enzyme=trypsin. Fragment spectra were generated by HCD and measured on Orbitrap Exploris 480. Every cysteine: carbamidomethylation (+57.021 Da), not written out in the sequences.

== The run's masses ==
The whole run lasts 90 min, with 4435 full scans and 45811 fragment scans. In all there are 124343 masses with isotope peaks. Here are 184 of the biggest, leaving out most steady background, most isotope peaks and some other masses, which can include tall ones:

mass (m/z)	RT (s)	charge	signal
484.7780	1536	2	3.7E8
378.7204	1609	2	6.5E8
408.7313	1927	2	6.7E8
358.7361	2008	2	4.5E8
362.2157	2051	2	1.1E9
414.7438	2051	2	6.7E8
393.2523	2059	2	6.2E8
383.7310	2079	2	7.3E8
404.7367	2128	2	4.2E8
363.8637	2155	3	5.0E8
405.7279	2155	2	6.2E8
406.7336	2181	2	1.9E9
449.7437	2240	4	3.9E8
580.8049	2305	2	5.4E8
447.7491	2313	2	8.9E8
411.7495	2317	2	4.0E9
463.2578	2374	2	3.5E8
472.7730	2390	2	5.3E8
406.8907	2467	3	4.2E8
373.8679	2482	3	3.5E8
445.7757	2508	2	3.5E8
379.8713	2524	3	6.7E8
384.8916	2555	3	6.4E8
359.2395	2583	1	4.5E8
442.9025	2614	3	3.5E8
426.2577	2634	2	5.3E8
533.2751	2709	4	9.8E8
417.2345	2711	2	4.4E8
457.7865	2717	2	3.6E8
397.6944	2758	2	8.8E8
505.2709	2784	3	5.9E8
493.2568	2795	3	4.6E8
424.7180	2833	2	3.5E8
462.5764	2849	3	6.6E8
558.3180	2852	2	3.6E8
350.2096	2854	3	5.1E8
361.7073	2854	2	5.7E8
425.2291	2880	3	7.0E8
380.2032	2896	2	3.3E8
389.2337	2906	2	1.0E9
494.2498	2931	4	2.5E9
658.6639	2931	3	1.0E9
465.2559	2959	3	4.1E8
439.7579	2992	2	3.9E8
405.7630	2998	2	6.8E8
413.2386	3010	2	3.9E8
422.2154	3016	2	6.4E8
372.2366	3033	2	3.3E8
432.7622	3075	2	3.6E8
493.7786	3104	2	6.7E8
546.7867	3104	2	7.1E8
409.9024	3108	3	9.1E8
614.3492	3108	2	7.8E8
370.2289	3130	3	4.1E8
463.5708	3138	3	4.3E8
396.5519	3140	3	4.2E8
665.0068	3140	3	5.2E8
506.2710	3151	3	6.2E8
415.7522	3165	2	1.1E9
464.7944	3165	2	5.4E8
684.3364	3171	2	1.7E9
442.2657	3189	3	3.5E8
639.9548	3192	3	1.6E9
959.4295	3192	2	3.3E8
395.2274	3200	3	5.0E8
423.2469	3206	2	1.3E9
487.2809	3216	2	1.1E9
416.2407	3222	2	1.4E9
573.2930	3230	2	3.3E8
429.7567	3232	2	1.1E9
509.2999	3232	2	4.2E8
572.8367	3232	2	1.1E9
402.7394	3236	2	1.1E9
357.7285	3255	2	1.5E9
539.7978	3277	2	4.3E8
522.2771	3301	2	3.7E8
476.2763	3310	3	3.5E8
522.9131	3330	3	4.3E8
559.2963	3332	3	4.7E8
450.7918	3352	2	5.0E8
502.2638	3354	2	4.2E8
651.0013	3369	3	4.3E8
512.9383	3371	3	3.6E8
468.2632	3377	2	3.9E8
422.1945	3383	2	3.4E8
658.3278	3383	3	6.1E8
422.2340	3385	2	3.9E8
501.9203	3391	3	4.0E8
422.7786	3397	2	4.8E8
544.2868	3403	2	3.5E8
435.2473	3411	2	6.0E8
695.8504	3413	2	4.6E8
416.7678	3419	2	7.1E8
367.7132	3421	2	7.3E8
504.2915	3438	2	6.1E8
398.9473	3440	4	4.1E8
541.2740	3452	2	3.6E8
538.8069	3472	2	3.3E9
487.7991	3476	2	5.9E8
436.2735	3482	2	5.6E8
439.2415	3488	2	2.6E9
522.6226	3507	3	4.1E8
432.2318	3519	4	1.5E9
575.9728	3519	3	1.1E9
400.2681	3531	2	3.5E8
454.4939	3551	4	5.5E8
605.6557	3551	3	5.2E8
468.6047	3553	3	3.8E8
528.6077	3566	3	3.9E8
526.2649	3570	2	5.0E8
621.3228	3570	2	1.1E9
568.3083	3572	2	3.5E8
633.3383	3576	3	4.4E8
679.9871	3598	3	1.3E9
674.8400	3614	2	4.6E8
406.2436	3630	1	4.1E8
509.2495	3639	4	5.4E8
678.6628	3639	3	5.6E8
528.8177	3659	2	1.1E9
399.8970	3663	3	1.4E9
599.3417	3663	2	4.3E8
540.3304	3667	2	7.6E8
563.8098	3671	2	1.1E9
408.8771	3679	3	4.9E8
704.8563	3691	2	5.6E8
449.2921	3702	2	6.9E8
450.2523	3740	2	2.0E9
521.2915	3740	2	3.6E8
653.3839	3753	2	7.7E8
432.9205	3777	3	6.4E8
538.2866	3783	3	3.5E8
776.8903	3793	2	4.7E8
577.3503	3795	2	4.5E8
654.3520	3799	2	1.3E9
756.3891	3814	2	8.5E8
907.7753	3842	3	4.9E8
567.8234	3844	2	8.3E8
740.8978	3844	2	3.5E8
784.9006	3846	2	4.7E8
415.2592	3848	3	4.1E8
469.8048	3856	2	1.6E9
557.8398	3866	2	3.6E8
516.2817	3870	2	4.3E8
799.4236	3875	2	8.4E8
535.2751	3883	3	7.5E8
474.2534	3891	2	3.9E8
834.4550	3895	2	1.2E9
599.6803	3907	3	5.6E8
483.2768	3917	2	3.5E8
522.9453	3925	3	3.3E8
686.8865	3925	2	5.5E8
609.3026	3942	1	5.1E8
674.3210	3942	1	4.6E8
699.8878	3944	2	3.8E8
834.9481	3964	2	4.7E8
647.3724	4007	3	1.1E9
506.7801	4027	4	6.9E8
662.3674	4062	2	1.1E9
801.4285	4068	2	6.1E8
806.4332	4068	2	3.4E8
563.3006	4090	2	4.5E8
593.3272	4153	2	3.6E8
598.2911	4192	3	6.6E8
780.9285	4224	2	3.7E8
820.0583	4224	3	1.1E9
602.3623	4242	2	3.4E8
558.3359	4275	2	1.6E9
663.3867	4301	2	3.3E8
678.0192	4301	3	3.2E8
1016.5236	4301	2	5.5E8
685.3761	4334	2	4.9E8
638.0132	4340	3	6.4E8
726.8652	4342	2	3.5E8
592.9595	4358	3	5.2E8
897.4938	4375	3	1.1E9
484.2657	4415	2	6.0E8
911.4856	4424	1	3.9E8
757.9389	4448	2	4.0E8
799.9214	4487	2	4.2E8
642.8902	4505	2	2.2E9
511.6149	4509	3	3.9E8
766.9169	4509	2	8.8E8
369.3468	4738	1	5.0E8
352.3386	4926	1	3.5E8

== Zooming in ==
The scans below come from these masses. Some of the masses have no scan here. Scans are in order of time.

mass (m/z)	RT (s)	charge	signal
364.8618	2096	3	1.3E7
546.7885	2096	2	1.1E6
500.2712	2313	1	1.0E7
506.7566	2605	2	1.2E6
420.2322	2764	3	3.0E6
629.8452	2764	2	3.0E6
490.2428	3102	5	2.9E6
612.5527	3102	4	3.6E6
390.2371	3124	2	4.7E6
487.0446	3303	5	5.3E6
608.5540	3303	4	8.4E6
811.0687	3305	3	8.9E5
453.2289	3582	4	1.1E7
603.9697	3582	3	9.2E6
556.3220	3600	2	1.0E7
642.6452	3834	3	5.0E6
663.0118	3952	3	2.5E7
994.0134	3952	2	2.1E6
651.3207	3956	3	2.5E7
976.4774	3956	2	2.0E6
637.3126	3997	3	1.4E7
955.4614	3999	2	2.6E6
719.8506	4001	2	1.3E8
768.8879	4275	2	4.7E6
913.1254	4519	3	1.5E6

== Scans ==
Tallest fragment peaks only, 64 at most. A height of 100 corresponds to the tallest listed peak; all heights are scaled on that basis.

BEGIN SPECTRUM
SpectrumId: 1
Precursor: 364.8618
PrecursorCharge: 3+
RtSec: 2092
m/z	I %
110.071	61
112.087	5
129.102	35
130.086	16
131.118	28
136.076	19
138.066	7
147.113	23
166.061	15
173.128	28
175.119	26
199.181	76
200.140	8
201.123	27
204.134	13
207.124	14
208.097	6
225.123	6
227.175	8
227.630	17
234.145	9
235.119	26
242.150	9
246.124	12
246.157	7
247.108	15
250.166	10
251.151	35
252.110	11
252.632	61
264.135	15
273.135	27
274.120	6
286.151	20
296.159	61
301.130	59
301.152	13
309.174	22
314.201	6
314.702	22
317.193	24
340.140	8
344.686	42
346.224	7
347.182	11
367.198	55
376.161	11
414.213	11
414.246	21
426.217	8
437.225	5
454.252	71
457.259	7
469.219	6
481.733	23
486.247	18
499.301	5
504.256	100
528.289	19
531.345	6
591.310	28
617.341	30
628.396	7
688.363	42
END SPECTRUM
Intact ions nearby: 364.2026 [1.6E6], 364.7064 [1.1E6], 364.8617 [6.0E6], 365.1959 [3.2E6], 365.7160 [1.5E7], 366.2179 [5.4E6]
Possible identities:
1. LQYPHHAAR (near certain)
Assigned peaks:
imm. H 110.071
imm. R-NH3 112.087
imm. Y 136.076
y1 175.119
b2-NH3 225.123
y4++ 227.630
b2 242.150
y2 246.157
y5++ 296.159
y3 317.193
y6++ 344.686
y7++ 426.217
y4-NH3 437.225
y4 454.252
y8-NH3++ 481.733
y5 591.310
y6 688.363

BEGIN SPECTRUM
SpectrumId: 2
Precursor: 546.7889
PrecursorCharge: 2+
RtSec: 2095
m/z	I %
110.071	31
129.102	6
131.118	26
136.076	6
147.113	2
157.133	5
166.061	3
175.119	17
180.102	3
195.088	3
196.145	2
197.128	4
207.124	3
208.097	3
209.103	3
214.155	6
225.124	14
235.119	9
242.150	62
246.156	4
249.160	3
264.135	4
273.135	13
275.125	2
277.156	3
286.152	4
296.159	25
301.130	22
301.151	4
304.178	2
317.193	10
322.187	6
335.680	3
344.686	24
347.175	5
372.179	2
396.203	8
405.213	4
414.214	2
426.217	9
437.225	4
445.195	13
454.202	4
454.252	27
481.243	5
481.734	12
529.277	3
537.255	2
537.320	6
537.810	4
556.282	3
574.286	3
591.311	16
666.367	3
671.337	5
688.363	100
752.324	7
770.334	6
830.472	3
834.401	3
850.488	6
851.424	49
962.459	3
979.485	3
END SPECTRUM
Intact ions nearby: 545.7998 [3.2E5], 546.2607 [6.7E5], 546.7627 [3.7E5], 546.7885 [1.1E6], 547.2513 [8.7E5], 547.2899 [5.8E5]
The same neutral mass as scan 1, in a different charge state and at about the same time. The peaks in common include that scan's y2, y3, y4, y5, y5++, y6, y6++ and y7++.
Possible identities:
1. LQYPHHAAR (near certain)
Assigned peaks:
imm. H 110.071
imm. Y 136.076
y1 175.119
int PH-CO 207.124
int HA 209.103
a2 214.155
b2-NH3 225.124
int PH 235.119
b2 242.150
y2 246.156
int HH 275.125
y5++ 296.159
y3 317.193
y6++ 344.686
int PHH 372.179
b3 405.213
y7++ 426.217
y4-NH3 437.225
y4 454.252
y8-NH3++ 481.734
y5-NH3 574.286
y5 591.311
y6-NH3 671.337
y6 688.363
y7-NH3 834.401
y7 851.424
y8-NH3 962.459
y8 979.485

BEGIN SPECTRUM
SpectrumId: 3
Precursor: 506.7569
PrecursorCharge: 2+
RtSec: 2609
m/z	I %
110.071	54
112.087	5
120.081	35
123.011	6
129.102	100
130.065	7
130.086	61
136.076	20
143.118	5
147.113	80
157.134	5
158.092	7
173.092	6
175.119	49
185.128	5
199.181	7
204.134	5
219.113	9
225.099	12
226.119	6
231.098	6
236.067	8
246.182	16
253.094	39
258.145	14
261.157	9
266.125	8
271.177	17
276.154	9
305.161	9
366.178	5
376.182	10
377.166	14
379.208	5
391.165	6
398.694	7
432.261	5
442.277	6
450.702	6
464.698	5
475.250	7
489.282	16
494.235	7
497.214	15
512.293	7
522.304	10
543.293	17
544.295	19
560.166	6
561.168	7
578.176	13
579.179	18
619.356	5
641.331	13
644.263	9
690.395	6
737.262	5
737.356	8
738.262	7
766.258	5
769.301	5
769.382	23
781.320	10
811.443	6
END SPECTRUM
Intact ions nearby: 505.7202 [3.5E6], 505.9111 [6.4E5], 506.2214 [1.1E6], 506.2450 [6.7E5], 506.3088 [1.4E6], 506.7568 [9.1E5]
Possible identities:
1. GSVGAHIDEK (likely)
Assigned peaks:
imm. H 110.071
y1-H2O 129.102
y1-NH3 130.086
y1 147.113
b3-H2O 226.119
y2-H2O 258.145
int GAH 266.125
y2 276.154
int HID 366.178
int GAHI 379.208
y5 641.331
b8 737.356
y7 769.382

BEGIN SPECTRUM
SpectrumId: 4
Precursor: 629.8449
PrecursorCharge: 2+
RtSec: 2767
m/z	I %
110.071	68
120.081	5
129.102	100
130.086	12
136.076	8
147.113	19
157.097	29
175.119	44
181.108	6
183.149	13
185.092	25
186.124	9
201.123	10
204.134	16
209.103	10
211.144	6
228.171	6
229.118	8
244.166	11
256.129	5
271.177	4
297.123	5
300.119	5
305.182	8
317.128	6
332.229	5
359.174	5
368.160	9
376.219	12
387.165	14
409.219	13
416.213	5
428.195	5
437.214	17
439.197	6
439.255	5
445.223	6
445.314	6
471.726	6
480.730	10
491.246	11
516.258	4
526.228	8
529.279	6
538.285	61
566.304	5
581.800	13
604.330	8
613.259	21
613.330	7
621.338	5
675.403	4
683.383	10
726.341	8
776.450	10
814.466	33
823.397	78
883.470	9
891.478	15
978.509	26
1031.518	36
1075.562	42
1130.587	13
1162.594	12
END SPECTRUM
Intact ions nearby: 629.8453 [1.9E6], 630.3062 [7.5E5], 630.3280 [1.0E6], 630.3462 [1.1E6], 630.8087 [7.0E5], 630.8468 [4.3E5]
Possible identities:
1. KVGCPIIDATGK (near certain)
Assigned peaks:
y1-H2O 129.102
y1-NH3 130.086
y1 147.113
y2-H2O 186.124
y2 204.134
b2-NH3 211.144
b2 228.171
y3 305.182
int VGC 317.128
y4 376.219
b4-NH3 428.195
int PIID 439.255
b4 445.223
y5 491.246
y10++ 516.258
y6 604.330
y8 814.466
b8 883.470
y10 1031.518
y11 1130.587

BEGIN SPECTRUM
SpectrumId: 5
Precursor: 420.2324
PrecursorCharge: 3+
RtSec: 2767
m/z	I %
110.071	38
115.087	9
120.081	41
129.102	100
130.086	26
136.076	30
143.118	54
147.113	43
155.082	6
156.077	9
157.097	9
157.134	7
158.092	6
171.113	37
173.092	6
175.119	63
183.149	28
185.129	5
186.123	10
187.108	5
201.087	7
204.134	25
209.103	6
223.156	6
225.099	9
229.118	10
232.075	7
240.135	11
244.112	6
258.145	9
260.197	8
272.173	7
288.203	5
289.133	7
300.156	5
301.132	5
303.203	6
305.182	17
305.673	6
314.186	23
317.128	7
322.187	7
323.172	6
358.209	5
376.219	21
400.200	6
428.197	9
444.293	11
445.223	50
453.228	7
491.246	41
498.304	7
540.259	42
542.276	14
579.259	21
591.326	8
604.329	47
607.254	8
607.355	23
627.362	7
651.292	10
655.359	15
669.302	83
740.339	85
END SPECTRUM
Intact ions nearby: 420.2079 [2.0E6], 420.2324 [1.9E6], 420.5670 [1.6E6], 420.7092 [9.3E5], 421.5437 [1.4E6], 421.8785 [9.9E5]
The same neutral mass as scan 4, in a different charge state and at about the same time. Recurring here: scan 4's b4, y1, y2, y3, y4, y5 and y6.
Possible identities:
1. KVGCPIIDATGK (near certain)
Assigned peaks:
y1-H2O 129.102
y1-NH3 130.086
y1 147.113
y2-H2O 186.123
y2-NH3 187.108
y2 204.134
int IDA 300.156
y3 305.182
int VGC 317.128
y4-H2O 358.209
y4 376.219
b4-NH3 428.197
b4 445.223
y5 491.246
b5 542.276
y6 604.329
a6 627.362
b6 655.359

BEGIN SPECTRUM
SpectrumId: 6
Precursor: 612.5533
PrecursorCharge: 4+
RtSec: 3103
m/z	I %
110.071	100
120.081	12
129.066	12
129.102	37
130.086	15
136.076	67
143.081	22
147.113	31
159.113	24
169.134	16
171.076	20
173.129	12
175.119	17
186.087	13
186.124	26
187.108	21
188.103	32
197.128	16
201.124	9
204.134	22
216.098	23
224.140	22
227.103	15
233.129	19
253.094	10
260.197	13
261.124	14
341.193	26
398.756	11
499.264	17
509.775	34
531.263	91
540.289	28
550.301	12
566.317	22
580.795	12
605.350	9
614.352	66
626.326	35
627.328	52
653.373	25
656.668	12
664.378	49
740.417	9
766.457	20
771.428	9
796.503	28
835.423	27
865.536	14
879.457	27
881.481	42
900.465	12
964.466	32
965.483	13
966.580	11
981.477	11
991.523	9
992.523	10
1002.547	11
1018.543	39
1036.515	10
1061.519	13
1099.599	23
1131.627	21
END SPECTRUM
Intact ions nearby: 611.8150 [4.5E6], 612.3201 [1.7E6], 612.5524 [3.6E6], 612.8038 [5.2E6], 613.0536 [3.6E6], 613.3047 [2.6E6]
Possible identities:
1. NTTYHQM[+15.9949]NNPVIHDLLAQHGK (near certain)
Assigned peaks:
imm. H 110.071
y1-H2O 129.102
y1-NH3 130.086
imm. Y 136.076
y1 147.113
int PV-CO 169.134
y2-H2O 186.124
y2-NH3 187.108
a2 188.103
int PV 197.128
y2 204.134
b2 216.098
int HD 253.094
y3 341.193
y9++ 509.775
y5 540.289
y10++ 566.317
y6 653.373
y17+++ 656.668
y12++ 664.378
y7 766.457
y8 881.481
y9 1018.543
y10 1131.627

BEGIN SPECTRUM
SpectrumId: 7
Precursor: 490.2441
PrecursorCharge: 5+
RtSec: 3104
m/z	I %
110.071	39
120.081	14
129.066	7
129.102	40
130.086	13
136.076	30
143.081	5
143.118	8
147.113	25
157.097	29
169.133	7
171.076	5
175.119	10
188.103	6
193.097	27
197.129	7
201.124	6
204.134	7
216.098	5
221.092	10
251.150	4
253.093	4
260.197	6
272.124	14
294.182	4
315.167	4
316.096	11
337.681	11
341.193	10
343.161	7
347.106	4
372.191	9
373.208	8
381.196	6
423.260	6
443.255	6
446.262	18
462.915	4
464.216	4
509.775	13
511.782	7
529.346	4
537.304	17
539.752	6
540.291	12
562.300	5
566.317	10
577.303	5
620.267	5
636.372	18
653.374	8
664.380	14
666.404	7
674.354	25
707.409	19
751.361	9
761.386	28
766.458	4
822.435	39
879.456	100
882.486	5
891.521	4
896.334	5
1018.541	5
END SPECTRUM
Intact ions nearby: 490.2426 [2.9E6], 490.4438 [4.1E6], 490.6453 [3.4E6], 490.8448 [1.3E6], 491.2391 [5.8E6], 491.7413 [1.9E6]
The same neutral mass as scan 6, in a different charge state and at about the same time. Recurring here: scan 6's y3, y5, y6, y7, y9, y9++, y10++ and y12++.
Possible identities:
1. NTTYHQM[+15.9949]NNPVIHDLLAQHGK (near certain)
Assigned peaks:
imm. H 110.071
y1-H2O 129.102
y1-NH3 130.086
imm. Y 136.076
y1 147.113
a2 188.103
y2 204.134
b2 216.098
y3 341.193
y12+++ 443.255
y9++ 509.775
y5 540.291
int PVIHD 562.300
y10++ 566.317
y6 653.374
y12++ 664.380
y7 766.458
y9 1018.541

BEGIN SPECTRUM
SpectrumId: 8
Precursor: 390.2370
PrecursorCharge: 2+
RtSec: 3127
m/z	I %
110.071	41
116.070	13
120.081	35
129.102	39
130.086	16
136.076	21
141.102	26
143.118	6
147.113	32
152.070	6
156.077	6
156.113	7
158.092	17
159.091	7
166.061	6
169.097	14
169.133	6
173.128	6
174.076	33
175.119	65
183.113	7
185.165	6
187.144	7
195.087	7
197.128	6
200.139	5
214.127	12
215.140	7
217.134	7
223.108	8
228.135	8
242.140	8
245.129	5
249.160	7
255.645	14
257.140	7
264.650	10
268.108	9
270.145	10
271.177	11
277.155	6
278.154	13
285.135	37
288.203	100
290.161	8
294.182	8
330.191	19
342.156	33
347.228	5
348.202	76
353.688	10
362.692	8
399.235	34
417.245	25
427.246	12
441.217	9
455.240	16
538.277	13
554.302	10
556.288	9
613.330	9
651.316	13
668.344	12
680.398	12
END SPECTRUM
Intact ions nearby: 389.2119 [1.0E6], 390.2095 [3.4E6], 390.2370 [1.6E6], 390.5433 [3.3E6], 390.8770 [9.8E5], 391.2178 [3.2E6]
Possible identities:
1. VGYISLK (likely)
Assigned peaks:
a2 129.102
y1-NH3 130.086
imm. Y 136.076
y1 147.113
y3 347.228
y6 680.398

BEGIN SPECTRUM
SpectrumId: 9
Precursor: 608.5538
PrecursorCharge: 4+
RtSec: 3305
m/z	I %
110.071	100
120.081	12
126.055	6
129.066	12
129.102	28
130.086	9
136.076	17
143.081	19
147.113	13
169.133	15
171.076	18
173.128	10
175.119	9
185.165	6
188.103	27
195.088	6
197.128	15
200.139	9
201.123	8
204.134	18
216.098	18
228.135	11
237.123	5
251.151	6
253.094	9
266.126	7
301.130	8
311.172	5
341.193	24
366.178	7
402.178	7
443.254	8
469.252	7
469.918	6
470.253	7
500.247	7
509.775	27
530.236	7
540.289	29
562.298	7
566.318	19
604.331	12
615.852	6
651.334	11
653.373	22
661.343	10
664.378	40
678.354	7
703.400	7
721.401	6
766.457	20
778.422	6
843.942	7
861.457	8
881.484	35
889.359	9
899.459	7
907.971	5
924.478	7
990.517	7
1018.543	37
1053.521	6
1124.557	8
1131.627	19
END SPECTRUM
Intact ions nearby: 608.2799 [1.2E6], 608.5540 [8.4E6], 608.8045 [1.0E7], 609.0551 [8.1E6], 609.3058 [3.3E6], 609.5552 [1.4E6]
Against scan 6, this peptide measures about 16.00 Da lighter. The peaks in common include scan 6's y6, y7, y8, y9, y9++, y10, y10++ and y12++. Shifted by that mass, divided by the ion's charge: that scan's y17+++ to 651.334.
Possible identities:
1. NTTYHQMNNPVIHDLLAQHGK (near certain)
Assigned peaks:
imm. H 110.071
y1-H2O 129.102
y1-NH3 130.086
imm. Y 136.076
y1 147.113
int PV-CO 169.133
a2 188.103
int HG 195.088
int PV 197.128
y2 204.134
b2 216.098
int IH 251.151
int HD 253.094
int HQ 266.126
int YH 301.130
int NPV 311.172
y3 341.193
int IHD 366.178
int TYH 402.178
y12+++ 443.254
y4 469.252
y9++ 509.775
int TYHQ 530.236
y5 540.289
int PVIHD 562.298
y10++ 566.318
y11++ 615.852
y17+++ 651.334
y6 653.373
y12++ 664.378
y13++ 721.401
y7 766.457
y14++ 778.422
y15++ 843.942
y8 881.484
y16-NH3++ 899.459
y16++ 907.971
y9 1018.543
y10 1131.627

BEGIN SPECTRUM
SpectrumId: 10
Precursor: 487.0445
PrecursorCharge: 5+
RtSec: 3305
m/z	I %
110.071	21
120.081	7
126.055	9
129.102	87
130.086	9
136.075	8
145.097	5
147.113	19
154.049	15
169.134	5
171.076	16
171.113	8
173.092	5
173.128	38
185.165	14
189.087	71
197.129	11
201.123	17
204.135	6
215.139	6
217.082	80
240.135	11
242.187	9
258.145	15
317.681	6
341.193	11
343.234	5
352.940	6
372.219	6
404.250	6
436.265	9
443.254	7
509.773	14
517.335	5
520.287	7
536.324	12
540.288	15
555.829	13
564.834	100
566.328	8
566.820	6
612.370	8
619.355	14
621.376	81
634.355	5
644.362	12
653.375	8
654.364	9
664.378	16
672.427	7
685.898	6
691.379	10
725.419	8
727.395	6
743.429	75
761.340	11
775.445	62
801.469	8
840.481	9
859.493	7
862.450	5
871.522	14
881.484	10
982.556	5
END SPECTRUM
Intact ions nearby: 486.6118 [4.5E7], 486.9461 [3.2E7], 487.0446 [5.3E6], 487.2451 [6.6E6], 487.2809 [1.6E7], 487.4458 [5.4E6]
Same neutral mass as scan 9, in a different charge state and at about the same time. The peaks in common include that scan's y2, y3, y5, y6, y8, y9++, y12++ and y12+++.
Possible identities:
1. NTTYHQMNNPVIHDLLAQHGK (very likely)
Assigned peaks:
imm. H 110.071
y1-H2O 129.102
y1-NH3 130.086
imm. Y 136.075
y1 147.113
y2 204.135
y3 341.193
y12+++ 443.254
y9++ 509.773
y5 540.288
y6 653.375
y12++ 664.378
y8 881.484
Likely also present: SEIGSLKPEIGSLK [z=3] - b2 217.082, y4 404.250, y5 517.335, y7 743.429, y8 871.522

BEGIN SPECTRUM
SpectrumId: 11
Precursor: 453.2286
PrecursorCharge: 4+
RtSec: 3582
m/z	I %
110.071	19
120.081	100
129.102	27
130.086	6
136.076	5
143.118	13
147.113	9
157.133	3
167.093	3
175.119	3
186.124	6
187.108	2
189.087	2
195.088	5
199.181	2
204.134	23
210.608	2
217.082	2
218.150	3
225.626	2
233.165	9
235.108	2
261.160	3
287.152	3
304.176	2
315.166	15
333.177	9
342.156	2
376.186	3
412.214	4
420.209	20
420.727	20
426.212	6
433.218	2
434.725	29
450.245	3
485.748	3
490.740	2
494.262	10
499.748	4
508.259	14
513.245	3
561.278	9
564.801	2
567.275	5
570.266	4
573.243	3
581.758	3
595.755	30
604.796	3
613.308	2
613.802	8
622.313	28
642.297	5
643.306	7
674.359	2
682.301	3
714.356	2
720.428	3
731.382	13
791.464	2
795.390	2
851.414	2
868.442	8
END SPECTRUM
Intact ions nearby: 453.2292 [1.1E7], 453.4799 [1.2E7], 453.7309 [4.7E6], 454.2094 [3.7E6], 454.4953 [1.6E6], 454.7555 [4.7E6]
Possible identities:
1. FREQLGHFLDFSEGK (near certain)
Assigned peaks:
imm. H 110.071
imm. F 120.081
y1-H2O 129.102
y1-NH3 130.086
y1 147.113
y3++ 167.093
y2-H2O 186.124
y2-NH3 187.108
int SE-CO 189.087
int GH 195.088
y2 204.134
y4++ 210.608
int SE 217.082
int FL-CO 233.165
int FS 235.108
int FL 261.160
b2-NH3 287.152
b2 304.176
y3-H2O 315.166
y3 333.177
int GHF 342.156
int FLD 376.186
y4 420.209
b7-NH3++ 426.212
b3 433.218
b7++ 434.725
b8-NH3++ 499.748
b8++ 508.259
int HFLD 513.245
b4 561.278
b9++ 564.801
y5 567.275
b10-H2O++ 613.308
b10-NH3++ 613.802
b10++ 622.313
b5 674.359
y6 682.301
b6-NH3 714.356
b6 731.382
y7 795.390
b7-NH3 851.414
b7 868.442

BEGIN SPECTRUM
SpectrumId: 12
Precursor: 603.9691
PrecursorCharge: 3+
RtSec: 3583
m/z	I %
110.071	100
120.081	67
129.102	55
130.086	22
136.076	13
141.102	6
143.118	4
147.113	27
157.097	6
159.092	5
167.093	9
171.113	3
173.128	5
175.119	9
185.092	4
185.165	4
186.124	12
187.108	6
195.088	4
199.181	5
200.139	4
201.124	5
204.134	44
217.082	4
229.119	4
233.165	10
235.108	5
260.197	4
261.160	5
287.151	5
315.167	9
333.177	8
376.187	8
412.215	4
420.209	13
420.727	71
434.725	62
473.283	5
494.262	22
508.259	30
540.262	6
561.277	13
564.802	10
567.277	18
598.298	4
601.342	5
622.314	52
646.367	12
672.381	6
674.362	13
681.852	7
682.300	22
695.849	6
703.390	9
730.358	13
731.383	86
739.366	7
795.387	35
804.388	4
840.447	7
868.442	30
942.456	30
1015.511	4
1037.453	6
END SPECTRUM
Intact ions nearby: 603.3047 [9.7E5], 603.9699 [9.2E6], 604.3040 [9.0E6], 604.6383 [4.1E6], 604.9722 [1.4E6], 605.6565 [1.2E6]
Same neutral mass as scan 11, at another charge and at about the same time. The peaks in common include that scan's y1, y2, y3, y3++, y4, y5, y6 and y7.
Possible identities:
1. FREQLGHFLDFSEGK (near certain)
Assigned peaks:
imm. H 110.071
imm. F 120.081
y1-H2O 129.102
y1-NH3 130.086
int LG-CO 143.118
y1 147.113
y3++ 167.093
int LG 171.113
y2-H2O 186.124
y2-NH3 187.108
int GH 195.088
int LD-CO 201.124
y2 204.134
int SE 217.082
int LD 229.119
int FL-CO 233.165
int FS 235.108
int FL 261.160
b2-NH3 287.151
y3-H2O 315.167
y3 333.177
int FLD 376.187
y4 420.209
b7++ 434.725
b8++ 508.259
y9++ 540.262
b4 561.277
b9++ 564.802
y5 567.277
p-NH3+++ 598.298
b10++ 622.314
a5 646.367
b5 674.362
y6 682.300
b11++ 695.849
a6 703.390
b12-H2O++ 730.358
b6 731.383
b12++ 739.366
y7 795.387
a7 840.447
b7 868.442
y8 942.456
b8 1015.511

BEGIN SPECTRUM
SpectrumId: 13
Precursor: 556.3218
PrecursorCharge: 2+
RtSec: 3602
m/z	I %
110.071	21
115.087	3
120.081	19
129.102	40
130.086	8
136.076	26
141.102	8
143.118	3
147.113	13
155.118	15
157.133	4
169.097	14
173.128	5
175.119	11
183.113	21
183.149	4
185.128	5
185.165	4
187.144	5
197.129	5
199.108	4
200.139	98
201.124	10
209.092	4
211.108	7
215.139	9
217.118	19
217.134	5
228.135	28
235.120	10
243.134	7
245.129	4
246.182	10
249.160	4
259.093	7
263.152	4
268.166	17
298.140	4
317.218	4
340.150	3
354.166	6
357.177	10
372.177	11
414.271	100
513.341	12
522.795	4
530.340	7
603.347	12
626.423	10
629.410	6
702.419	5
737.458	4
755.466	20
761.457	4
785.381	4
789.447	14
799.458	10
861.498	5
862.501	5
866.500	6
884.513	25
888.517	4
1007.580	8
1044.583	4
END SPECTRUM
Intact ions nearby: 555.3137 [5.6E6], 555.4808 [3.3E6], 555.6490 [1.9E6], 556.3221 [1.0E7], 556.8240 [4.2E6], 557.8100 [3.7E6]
Possible identities:
1. NLEELVPAVK (near certain)
Assigned peaks:
y1-H2O 129.102
y1-NH3 130.086
int PA-CO 141.102
y1 147.113
int PA 169.097
int VP 197.129
a2 200.139
b2-NH3 211.108
int LE-CO 215.139
b2 228.135
int LE 243.134
y2 246.182
int EE 259.093
int VPA 268.166
y3 317.218
b3-NH3 340.150
int LEE-H2O 354.166
b3 357.177
int LEE 372.177
y4 414.271
y5 513.341
y6 626.423
y7-H2O 737.458
y7 755.466
y8-H2O 866.500
y8 884.513

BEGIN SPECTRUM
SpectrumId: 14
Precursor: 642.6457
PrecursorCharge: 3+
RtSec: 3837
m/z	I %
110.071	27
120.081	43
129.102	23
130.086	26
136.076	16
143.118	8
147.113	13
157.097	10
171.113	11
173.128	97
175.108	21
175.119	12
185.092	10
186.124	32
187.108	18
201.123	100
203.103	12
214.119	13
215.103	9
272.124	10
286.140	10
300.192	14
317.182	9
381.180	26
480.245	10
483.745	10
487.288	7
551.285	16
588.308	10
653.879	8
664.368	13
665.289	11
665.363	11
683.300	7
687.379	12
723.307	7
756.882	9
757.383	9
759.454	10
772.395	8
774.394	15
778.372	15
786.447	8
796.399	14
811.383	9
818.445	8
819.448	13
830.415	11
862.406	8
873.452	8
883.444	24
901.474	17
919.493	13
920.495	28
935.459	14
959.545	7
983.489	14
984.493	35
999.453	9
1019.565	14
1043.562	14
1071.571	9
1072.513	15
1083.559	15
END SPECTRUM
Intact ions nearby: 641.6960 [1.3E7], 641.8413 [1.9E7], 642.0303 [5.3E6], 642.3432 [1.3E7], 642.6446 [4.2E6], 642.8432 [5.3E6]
Possible identities:
1. TTFAANLAHYLSEQGM[+15.9949]R (very likely)
Assigned peaks:
imm. H 110.071
imm. F 120.081
imm. Y 136.076
a2 175.108
y1 175.119
b2-H2O 185.092
b2 203.103
y6 723.307
b8-H2O 772.395
y15-CH4SO++ 830.415
y15++ 862.406
y8-CH4SO 935.459
y8 999.453
b10-H2O 1072.513
Likely also present: SLVTSMLAVSM[+15.9949]K [z=2] - y1 147.113, b2 201.123, b3 300.192, y3 381.180, y4 480.245, y5 551.285, y6 664.368, y9 983.489

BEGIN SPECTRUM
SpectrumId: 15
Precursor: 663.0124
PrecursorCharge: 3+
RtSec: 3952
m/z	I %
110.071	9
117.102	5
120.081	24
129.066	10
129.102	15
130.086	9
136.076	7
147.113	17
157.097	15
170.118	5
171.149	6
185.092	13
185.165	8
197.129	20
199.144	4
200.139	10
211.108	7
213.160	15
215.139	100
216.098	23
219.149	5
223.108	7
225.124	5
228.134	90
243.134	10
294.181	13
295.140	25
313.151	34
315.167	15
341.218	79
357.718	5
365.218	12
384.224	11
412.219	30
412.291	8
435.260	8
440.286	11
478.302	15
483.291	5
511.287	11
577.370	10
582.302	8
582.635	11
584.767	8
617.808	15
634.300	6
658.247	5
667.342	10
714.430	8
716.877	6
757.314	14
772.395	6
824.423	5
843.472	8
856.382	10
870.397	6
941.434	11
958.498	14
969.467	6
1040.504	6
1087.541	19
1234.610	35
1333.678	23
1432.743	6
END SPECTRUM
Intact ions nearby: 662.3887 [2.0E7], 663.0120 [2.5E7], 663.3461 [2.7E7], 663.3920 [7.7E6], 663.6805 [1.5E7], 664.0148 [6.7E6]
Possible identities:
1. EIPSQVVFEDEHVLAFK (near certain)
Assigned peaks:
imm. H 110.071
imm. F 120.081
y1-H2O 129.102
y1-NH3 130.086
y1 147.113
a2 215.139
b2-H2O 225.124
b2 243.134
y2 294.181
int PSQ-H2O 295.140
int PSQ 313.151
int SQV 315.167
y6++ 357.718
y3 365.218
int PSQV 412.219
y4 478.302
int PSQVV 511.287
y5 577.370
y15+++ 582.302
y15+++ isotope 582.635
y10++ 617.808
y11++ 667.342
y6 714.430
y12++ 716.877
y13-NH3++ 772.395
y14++ 824.423
y7 843.472
y8 958.498
y9 1087.541
y10 1234.610
y11 1333.678
y12 1432.743

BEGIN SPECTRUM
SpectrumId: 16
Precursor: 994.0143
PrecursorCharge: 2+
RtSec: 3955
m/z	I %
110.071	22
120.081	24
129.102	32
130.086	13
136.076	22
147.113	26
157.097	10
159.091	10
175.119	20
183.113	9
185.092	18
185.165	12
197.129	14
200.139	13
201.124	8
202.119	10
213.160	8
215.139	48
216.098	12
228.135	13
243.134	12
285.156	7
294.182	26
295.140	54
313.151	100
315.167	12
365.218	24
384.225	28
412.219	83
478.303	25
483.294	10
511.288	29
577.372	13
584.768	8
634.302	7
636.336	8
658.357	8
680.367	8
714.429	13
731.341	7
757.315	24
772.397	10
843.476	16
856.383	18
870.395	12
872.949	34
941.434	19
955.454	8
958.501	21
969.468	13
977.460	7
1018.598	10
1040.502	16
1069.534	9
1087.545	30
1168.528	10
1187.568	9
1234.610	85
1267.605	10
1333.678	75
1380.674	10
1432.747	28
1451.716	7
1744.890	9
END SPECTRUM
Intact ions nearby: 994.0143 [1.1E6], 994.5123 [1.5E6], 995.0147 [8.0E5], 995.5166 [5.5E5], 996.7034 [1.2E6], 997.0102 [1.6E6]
Same neutral mass as scan 15, at another charge and at about the same time. Shared peaks include scan 15's y5, y6, y7, y8, y9, y10, y11 and y12.
Possible identities:
1. EIPSQVVFEDEHVLAFK (near certain)
Assigned peaks:
imm. H 110.071
imm. F 120.081
y1-H2O 129.102
y1-NH3 130.086
y1 147.113
int PS-CO 157.097
int PS 185.092
int VL-CO 185.165
int QV-CO 200.139
int VL 213.160
a2 215.139
int SQ 216.098
int QV 228.135
b2 243.134
y2 294.182
int PSQ-H2O 295.140
int PSQ 313.151
int SQV 315.167
y3 365.218
int PSQV 412.219
y4 478.303
int PSQVV 511.288
y5 577.372
b6-H2O 636.336
int PSQVVF 658.357
y6 714.429
y13-NH3++ 772.397
y7 843.476
y15++ 872.949
y8 958.501
y9-H2O 1069.534
y9 1087.545
y10 1234.610
y11 1333.678
y12 1432.747
y15 1744.890

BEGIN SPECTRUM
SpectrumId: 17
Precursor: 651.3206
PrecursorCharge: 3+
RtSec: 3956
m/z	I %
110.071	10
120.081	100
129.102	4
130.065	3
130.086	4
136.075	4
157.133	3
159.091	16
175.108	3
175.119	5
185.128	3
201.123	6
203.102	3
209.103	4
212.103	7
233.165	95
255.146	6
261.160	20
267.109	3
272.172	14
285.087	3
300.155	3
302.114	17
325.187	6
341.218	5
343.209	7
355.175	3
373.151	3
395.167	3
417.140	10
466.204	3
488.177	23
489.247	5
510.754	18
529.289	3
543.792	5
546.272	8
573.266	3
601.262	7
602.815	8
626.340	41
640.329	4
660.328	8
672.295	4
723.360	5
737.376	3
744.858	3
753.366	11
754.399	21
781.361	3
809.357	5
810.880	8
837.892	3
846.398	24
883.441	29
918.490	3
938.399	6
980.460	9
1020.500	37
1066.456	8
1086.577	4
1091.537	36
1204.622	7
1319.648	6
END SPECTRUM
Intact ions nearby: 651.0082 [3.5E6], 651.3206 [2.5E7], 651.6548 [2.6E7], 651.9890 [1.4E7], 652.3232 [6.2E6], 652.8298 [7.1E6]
Possible identities:
1. FIADWDIAHEQPWAPR (near certain)
Assigned peaks:
imm. H 110.071
imm. F 120.081
int IA-CO 157.133
imm. W 159.091
y1 175.119
int IA 185.128
int AH 209.103
a2 233.165
y2-NH3 255.146
b2 261.160
int HE 267.109
y2 272.172
int IAD 300.155
int DW 302.114
y3 343.209
int PWA 355.175
int ADW 373.151
int HEQ 395.167
int DWD 417.140
int AHEQ 466.204
int ADWD 488.177
y8++ 510.754
y4 529.289
y9++ 546.272
y10++ 602.815
y5 626.340
y11++ 660.328
y6-NH3 737.376
y12-NH3++ 744.858
y12++ 753.366
y6 754.399
y13++ 810.880
y14-NH3++ 837.892
y14++ 846.398
y7 883.441
y8 1020.500
y9 1091.537
y10 1204.622
y11 1319.648

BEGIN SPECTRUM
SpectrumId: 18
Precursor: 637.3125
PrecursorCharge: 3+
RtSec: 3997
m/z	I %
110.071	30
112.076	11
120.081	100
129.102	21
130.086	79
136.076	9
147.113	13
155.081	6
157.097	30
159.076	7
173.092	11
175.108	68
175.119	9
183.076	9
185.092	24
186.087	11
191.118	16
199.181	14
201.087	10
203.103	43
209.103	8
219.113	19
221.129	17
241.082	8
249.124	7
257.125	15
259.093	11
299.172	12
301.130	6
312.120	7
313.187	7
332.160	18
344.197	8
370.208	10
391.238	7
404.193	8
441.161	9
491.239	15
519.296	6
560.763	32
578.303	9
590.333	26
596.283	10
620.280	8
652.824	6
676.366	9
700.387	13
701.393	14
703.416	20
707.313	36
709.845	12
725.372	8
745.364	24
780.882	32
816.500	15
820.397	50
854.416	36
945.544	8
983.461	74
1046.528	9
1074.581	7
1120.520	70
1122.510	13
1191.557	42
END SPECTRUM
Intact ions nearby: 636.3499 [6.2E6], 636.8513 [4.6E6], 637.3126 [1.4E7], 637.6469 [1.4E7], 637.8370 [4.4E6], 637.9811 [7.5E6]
Against scan 14, this peptide measures about 16.00 Da lighter. Recurring here: scan 14's b2 and y1. Shifted by that mass, divided by the ion's charge: scan 14's y6 to 707.313, y8 to 983.461, y15++ to 854.416.
Possible identities:
1. TTFAANLAHYLSEQGMR (near certain)
Assigned peaks:
imm. H 110.071
imm. F 120.081
imm. Y 136.076
a2 175.108
y1 175.119
b2-H2O 185.092
int AN 186.087
int FA-CO 191.118
b2 203.103
int AH 209.103
int FA 219.113
int TF-CO 221.129
int TF 249.124
int AAN 257.125
int ANL 299.172
int HY 301.130
b3-H2O 332.160
int AANL 370.208
int FAAN 404.193
y4 491.239
y9++ 560.763
y10++ 596.283
y5 620.280
y11++ 652.824
y6 707.313
y12++ 709.845
y13++ 745.364
y14++ 780.882
y7 820.397
y15++ 854.416
y8 983.461
y9 1120.520
y10 1191.557
Likely also present: EAEELIAQIMK [z=2] - y1 147.113, b2 201.087, y3 391.238, y4 519.296, y5 590.333, y6 703.416, y7 816.500, y8 945.544, y9 1074.581

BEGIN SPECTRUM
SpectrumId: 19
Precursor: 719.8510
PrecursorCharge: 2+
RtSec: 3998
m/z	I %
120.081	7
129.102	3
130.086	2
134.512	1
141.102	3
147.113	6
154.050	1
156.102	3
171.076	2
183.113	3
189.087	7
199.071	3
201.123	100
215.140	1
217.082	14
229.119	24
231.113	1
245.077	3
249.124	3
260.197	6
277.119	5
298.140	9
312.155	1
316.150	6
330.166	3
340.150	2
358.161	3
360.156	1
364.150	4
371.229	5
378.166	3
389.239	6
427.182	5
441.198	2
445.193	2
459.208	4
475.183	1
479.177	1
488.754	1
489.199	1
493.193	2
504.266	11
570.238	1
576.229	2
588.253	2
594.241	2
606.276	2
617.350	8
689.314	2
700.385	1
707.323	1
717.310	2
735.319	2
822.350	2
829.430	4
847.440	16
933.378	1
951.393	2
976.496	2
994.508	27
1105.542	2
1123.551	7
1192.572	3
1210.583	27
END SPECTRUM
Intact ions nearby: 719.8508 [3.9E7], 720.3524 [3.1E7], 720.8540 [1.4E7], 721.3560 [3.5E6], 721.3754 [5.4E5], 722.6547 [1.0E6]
Possible identities:
1. DISEFETLDELK (near certain)
Assigned peaks:
imm. F 120.081
y1-H2O 129.102
y1-NH3 130.086
y1 147.113
int SE-CO 189.087
int SE-H2O 199.071
a2 201.123
int TL 215.140
int SE 217.082
b2 229.119
int DE 245.077
int EF-CO 249.124
y2 260.197
int EF 277.119
b3-H2O 298.140
int ISE-H2O 312.155
b3 316.150
int ISE 330.166
int LDE-H2O 340.150
int LDE 358.161
int FET-H2O 360.156
int SEF 364.150
y3-H2O 371.229
int FET 378.166
y3 389.239
b4-H2O 427.182
b4 445.193
int ETLD 459.208
y8-H2O++ 488.754
int SEFE 493.193
y4 504.266
y5 617.350
y6-H2O 700.385
b7 822.350
y7-H2O 829.430
y7 847.440
y8-H2O 976.496
y8 994.508
y9-H2O 1105.542
y9 1123.551
y10-H2O 1192.572
y10 1210.583

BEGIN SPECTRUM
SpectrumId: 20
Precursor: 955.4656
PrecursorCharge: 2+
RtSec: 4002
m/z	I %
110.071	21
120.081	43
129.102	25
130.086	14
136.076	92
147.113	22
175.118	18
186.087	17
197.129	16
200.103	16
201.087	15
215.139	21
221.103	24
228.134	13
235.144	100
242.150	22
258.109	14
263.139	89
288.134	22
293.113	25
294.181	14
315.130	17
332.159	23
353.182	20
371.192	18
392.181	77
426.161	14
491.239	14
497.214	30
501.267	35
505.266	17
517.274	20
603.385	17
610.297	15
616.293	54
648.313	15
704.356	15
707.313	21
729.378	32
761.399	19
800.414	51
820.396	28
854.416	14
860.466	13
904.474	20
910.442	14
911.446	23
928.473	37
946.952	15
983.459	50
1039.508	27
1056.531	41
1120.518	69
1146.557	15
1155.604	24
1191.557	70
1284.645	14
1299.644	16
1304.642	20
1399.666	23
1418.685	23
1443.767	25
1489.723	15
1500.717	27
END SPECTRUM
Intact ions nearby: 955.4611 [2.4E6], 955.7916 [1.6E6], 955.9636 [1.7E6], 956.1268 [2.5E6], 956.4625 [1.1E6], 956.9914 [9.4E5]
The same neutral mass as scan 18, at another charge and at about the same time. Shared peaks include scan 18's y1, y4, y6, y7, y8, y9, y10 and y15++.
Possible identities:
1. TTFAANLAHYLSEQGMR (near certain)
Assigned peaks:
imm. H 110.071
imm. F 120.081
imm. Y 136.076
y1 175.118
int EQG 315.130
b3-H2O 332.159
y4 491.239
y6 707.313
y7 820.396
y15++ 854.416
b9-NH3 910.442
p-NH3++ 946.952
y8 983.459
y9 1120.518
y10 1191.557
y11 1304.642
y12 1418.685
y13 1489.723

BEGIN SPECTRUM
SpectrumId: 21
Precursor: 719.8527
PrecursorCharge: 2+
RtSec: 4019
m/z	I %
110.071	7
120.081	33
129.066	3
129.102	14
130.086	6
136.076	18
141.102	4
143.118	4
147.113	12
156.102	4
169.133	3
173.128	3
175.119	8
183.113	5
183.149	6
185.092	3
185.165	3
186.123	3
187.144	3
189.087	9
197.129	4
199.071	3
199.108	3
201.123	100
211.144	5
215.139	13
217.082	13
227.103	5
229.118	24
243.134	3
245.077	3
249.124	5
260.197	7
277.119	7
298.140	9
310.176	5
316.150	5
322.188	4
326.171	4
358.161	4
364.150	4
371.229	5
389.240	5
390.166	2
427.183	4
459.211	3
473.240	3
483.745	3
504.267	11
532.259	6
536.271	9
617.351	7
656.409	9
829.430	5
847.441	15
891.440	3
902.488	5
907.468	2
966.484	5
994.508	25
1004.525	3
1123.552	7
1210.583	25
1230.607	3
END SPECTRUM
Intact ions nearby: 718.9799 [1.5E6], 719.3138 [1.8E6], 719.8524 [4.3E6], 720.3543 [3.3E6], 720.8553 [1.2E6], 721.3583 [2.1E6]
The same precursor as scan 19 and at about the same time. The peaks in common include scan 19's y2, y3, y4, y5, y7, y8, y9 and y10.
Possible identities:
1. DISEFETLDELK (near certain)
Assigned peaks:
imm. F 120.081
y1-H2O 129.102
y1-NH3 130.086
y1 147.113
int TL-CO 187.144
int SE-CO 189.087
int TL-H2O 197.129
int SE-H2O 199.071
a2 201.123
int TL 215.139
int SE 217.082
b2 229.118
int EL 243.134
int DE 245.077
int EF-CO 249.124
y2 260.197
int EF 277.119
b3-H2O 298.140
b3 316.150
int LDE 358.161
int SEF 364.150
y3-H2O 371.229
y3 389.240
b4-H2O 427.183
int ETLD 459.211
y4 504.267
y5 617.351
y7-H2O 829.430
y7 847.441
y8 994.508
y9 1123.552
y10 1210.583

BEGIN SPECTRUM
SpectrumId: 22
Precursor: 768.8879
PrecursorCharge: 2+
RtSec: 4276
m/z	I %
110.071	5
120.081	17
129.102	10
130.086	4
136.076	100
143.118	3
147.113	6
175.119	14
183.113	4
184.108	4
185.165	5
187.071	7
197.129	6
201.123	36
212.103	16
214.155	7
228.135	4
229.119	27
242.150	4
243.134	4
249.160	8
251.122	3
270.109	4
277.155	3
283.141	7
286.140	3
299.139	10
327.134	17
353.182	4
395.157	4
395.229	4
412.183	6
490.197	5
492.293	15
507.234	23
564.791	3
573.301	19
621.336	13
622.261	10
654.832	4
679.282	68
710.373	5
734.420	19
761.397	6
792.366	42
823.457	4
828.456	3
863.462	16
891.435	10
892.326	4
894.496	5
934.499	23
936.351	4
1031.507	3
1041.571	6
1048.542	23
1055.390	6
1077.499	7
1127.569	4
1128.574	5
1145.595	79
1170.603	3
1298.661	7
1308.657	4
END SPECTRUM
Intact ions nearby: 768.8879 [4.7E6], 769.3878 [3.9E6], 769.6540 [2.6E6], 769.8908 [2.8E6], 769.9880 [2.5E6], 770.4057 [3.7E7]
Possible identities:
1. DLYPNAELEGFLR (near certain)
Assigned peaks:
imm. F 120.081
imm. Y 136.076
y1 175.119
int PN-CO 184.108
int EG 187.071
a2 201.123
int PN 212.103
b2 229.119
int EL 243.134
int LY-CO 249.160
int LY 277.155
int PNA 283.141
int PNAE 412.183
y4 492.293
y10-NH3++ 564.791
y10++ 573.301
y5 621.336
y11++ 654.832
y6 734.420
y7 863.462
y8 934.499
y9-NH3 1031.507
y9 1048.542
y10-NH3 1128.574
y10 1145.595
y11 1308.657

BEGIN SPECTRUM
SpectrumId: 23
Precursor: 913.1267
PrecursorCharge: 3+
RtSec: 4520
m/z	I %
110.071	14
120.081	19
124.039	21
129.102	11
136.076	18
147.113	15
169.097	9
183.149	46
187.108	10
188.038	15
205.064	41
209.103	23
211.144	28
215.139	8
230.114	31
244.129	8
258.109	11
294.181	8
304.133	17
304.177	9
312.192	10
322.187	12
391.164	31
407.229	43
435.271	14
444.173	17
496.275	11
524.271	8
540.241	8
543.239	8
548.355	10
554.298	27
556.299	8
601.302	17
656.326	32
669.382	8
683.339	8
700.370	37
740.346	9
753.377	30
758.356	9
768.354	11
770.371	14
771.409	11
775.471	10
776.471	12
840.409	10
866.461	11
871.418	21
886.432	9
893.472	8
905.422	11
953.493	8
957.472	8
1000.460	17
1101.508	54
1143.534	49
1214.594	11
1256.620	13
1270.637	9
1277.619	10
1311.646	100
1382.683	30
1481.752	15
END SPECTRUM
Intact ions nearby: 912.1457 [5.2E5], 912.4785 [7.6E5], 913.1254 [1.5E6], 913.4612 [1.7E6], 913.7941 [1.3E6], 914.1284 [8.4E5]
Possible identities:
1. GM[+15.9949]VSPLVADAADIVAPITETSEFPYK (near certain)
Assigned peaks:
imm. F 120.081
y1-H2O 129.102
imm. Y 136.076
y1 147.113
int AP 169.097
int PL-CO 183.149
int VS 187.108
b2 205.064
int PL 211.144
int IT 215.139
int ADA 258.109
int PIT-H2O 294.181
b3 304.133
int PIT 312.192
b4 391.164
y3 407.229
int PLVAD 496.275
y4 554.298
b6 601.302
y11++ 656.326
y5 683.339
b7 700.370
y6 770.371
b8 771.409
y7 871.418
b9 886.432
b10-CH4SO 893.472
b10 957.472
y8 1000.460
y9 1101.508
b12 1143.534
y10 1214.594
b13 1256.620
y11 1311.646
y12 1382.683
y13 1481.752
Likely also present: HAILIIDMLNDFANPK [z=2] - b2 209.103, b3 322.187, b4 435.271, b5 548.355, b7 776.471, y11 1277.619

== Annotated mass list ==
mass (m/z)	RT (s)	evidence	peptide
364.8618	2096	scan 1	LQYPHHAAR
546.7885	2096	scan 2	LQYPHHAAR
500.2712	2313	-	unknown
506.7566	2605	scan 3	GSVGAHIDEK (uncertain)
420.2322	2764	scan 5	KVGCPIIDATGK
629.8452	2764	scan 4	KVGCPIIDATGK
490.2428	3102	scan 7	NTTYHQM[+15.9949]NNPVIHDLLAQHGK
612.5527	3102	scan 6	NTTYHQM[+15.9949]NNPVIHDLLAQHGK
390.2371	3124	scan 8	VGYISLK (uncertain)
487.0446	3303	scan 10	NTTYHQMNNPVIHDLLAQHGK
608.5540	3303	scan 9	NTTYHQMNNPVIHDLLAQHGK
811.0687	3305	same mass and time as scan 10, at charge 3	NTTYHQMNNPVIHDLLAQHGK
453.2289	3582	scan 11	FREQLGHFLDFSEGK
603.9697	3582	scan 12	FREQLGHFLDFSEGK
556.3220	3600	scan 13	NLEELVPAVK
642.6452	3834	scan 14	TTFAANLAHYLSEQGM[+15.9949]R
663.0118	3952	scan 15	EIPSQVVFEDEHVLAFK
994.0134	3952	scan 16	EIPSQVVFEDEHVLAFK
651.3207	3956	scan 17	FIADWDIAHEQPWAPR
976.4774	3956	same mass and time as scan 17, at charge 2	FIADWDIAHEQPWAPR
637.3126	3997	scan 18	TTFAANLAHYLSEQGMR
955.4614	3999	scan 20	TTFAANLAHYLSEQGMR
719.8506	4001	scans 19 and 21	DISEFETLDELK
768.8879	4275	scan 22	DLYPNAELEGFLR
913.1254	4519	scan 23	GM[+15.9949]VSPLVADAADIVAPITETSEFPYK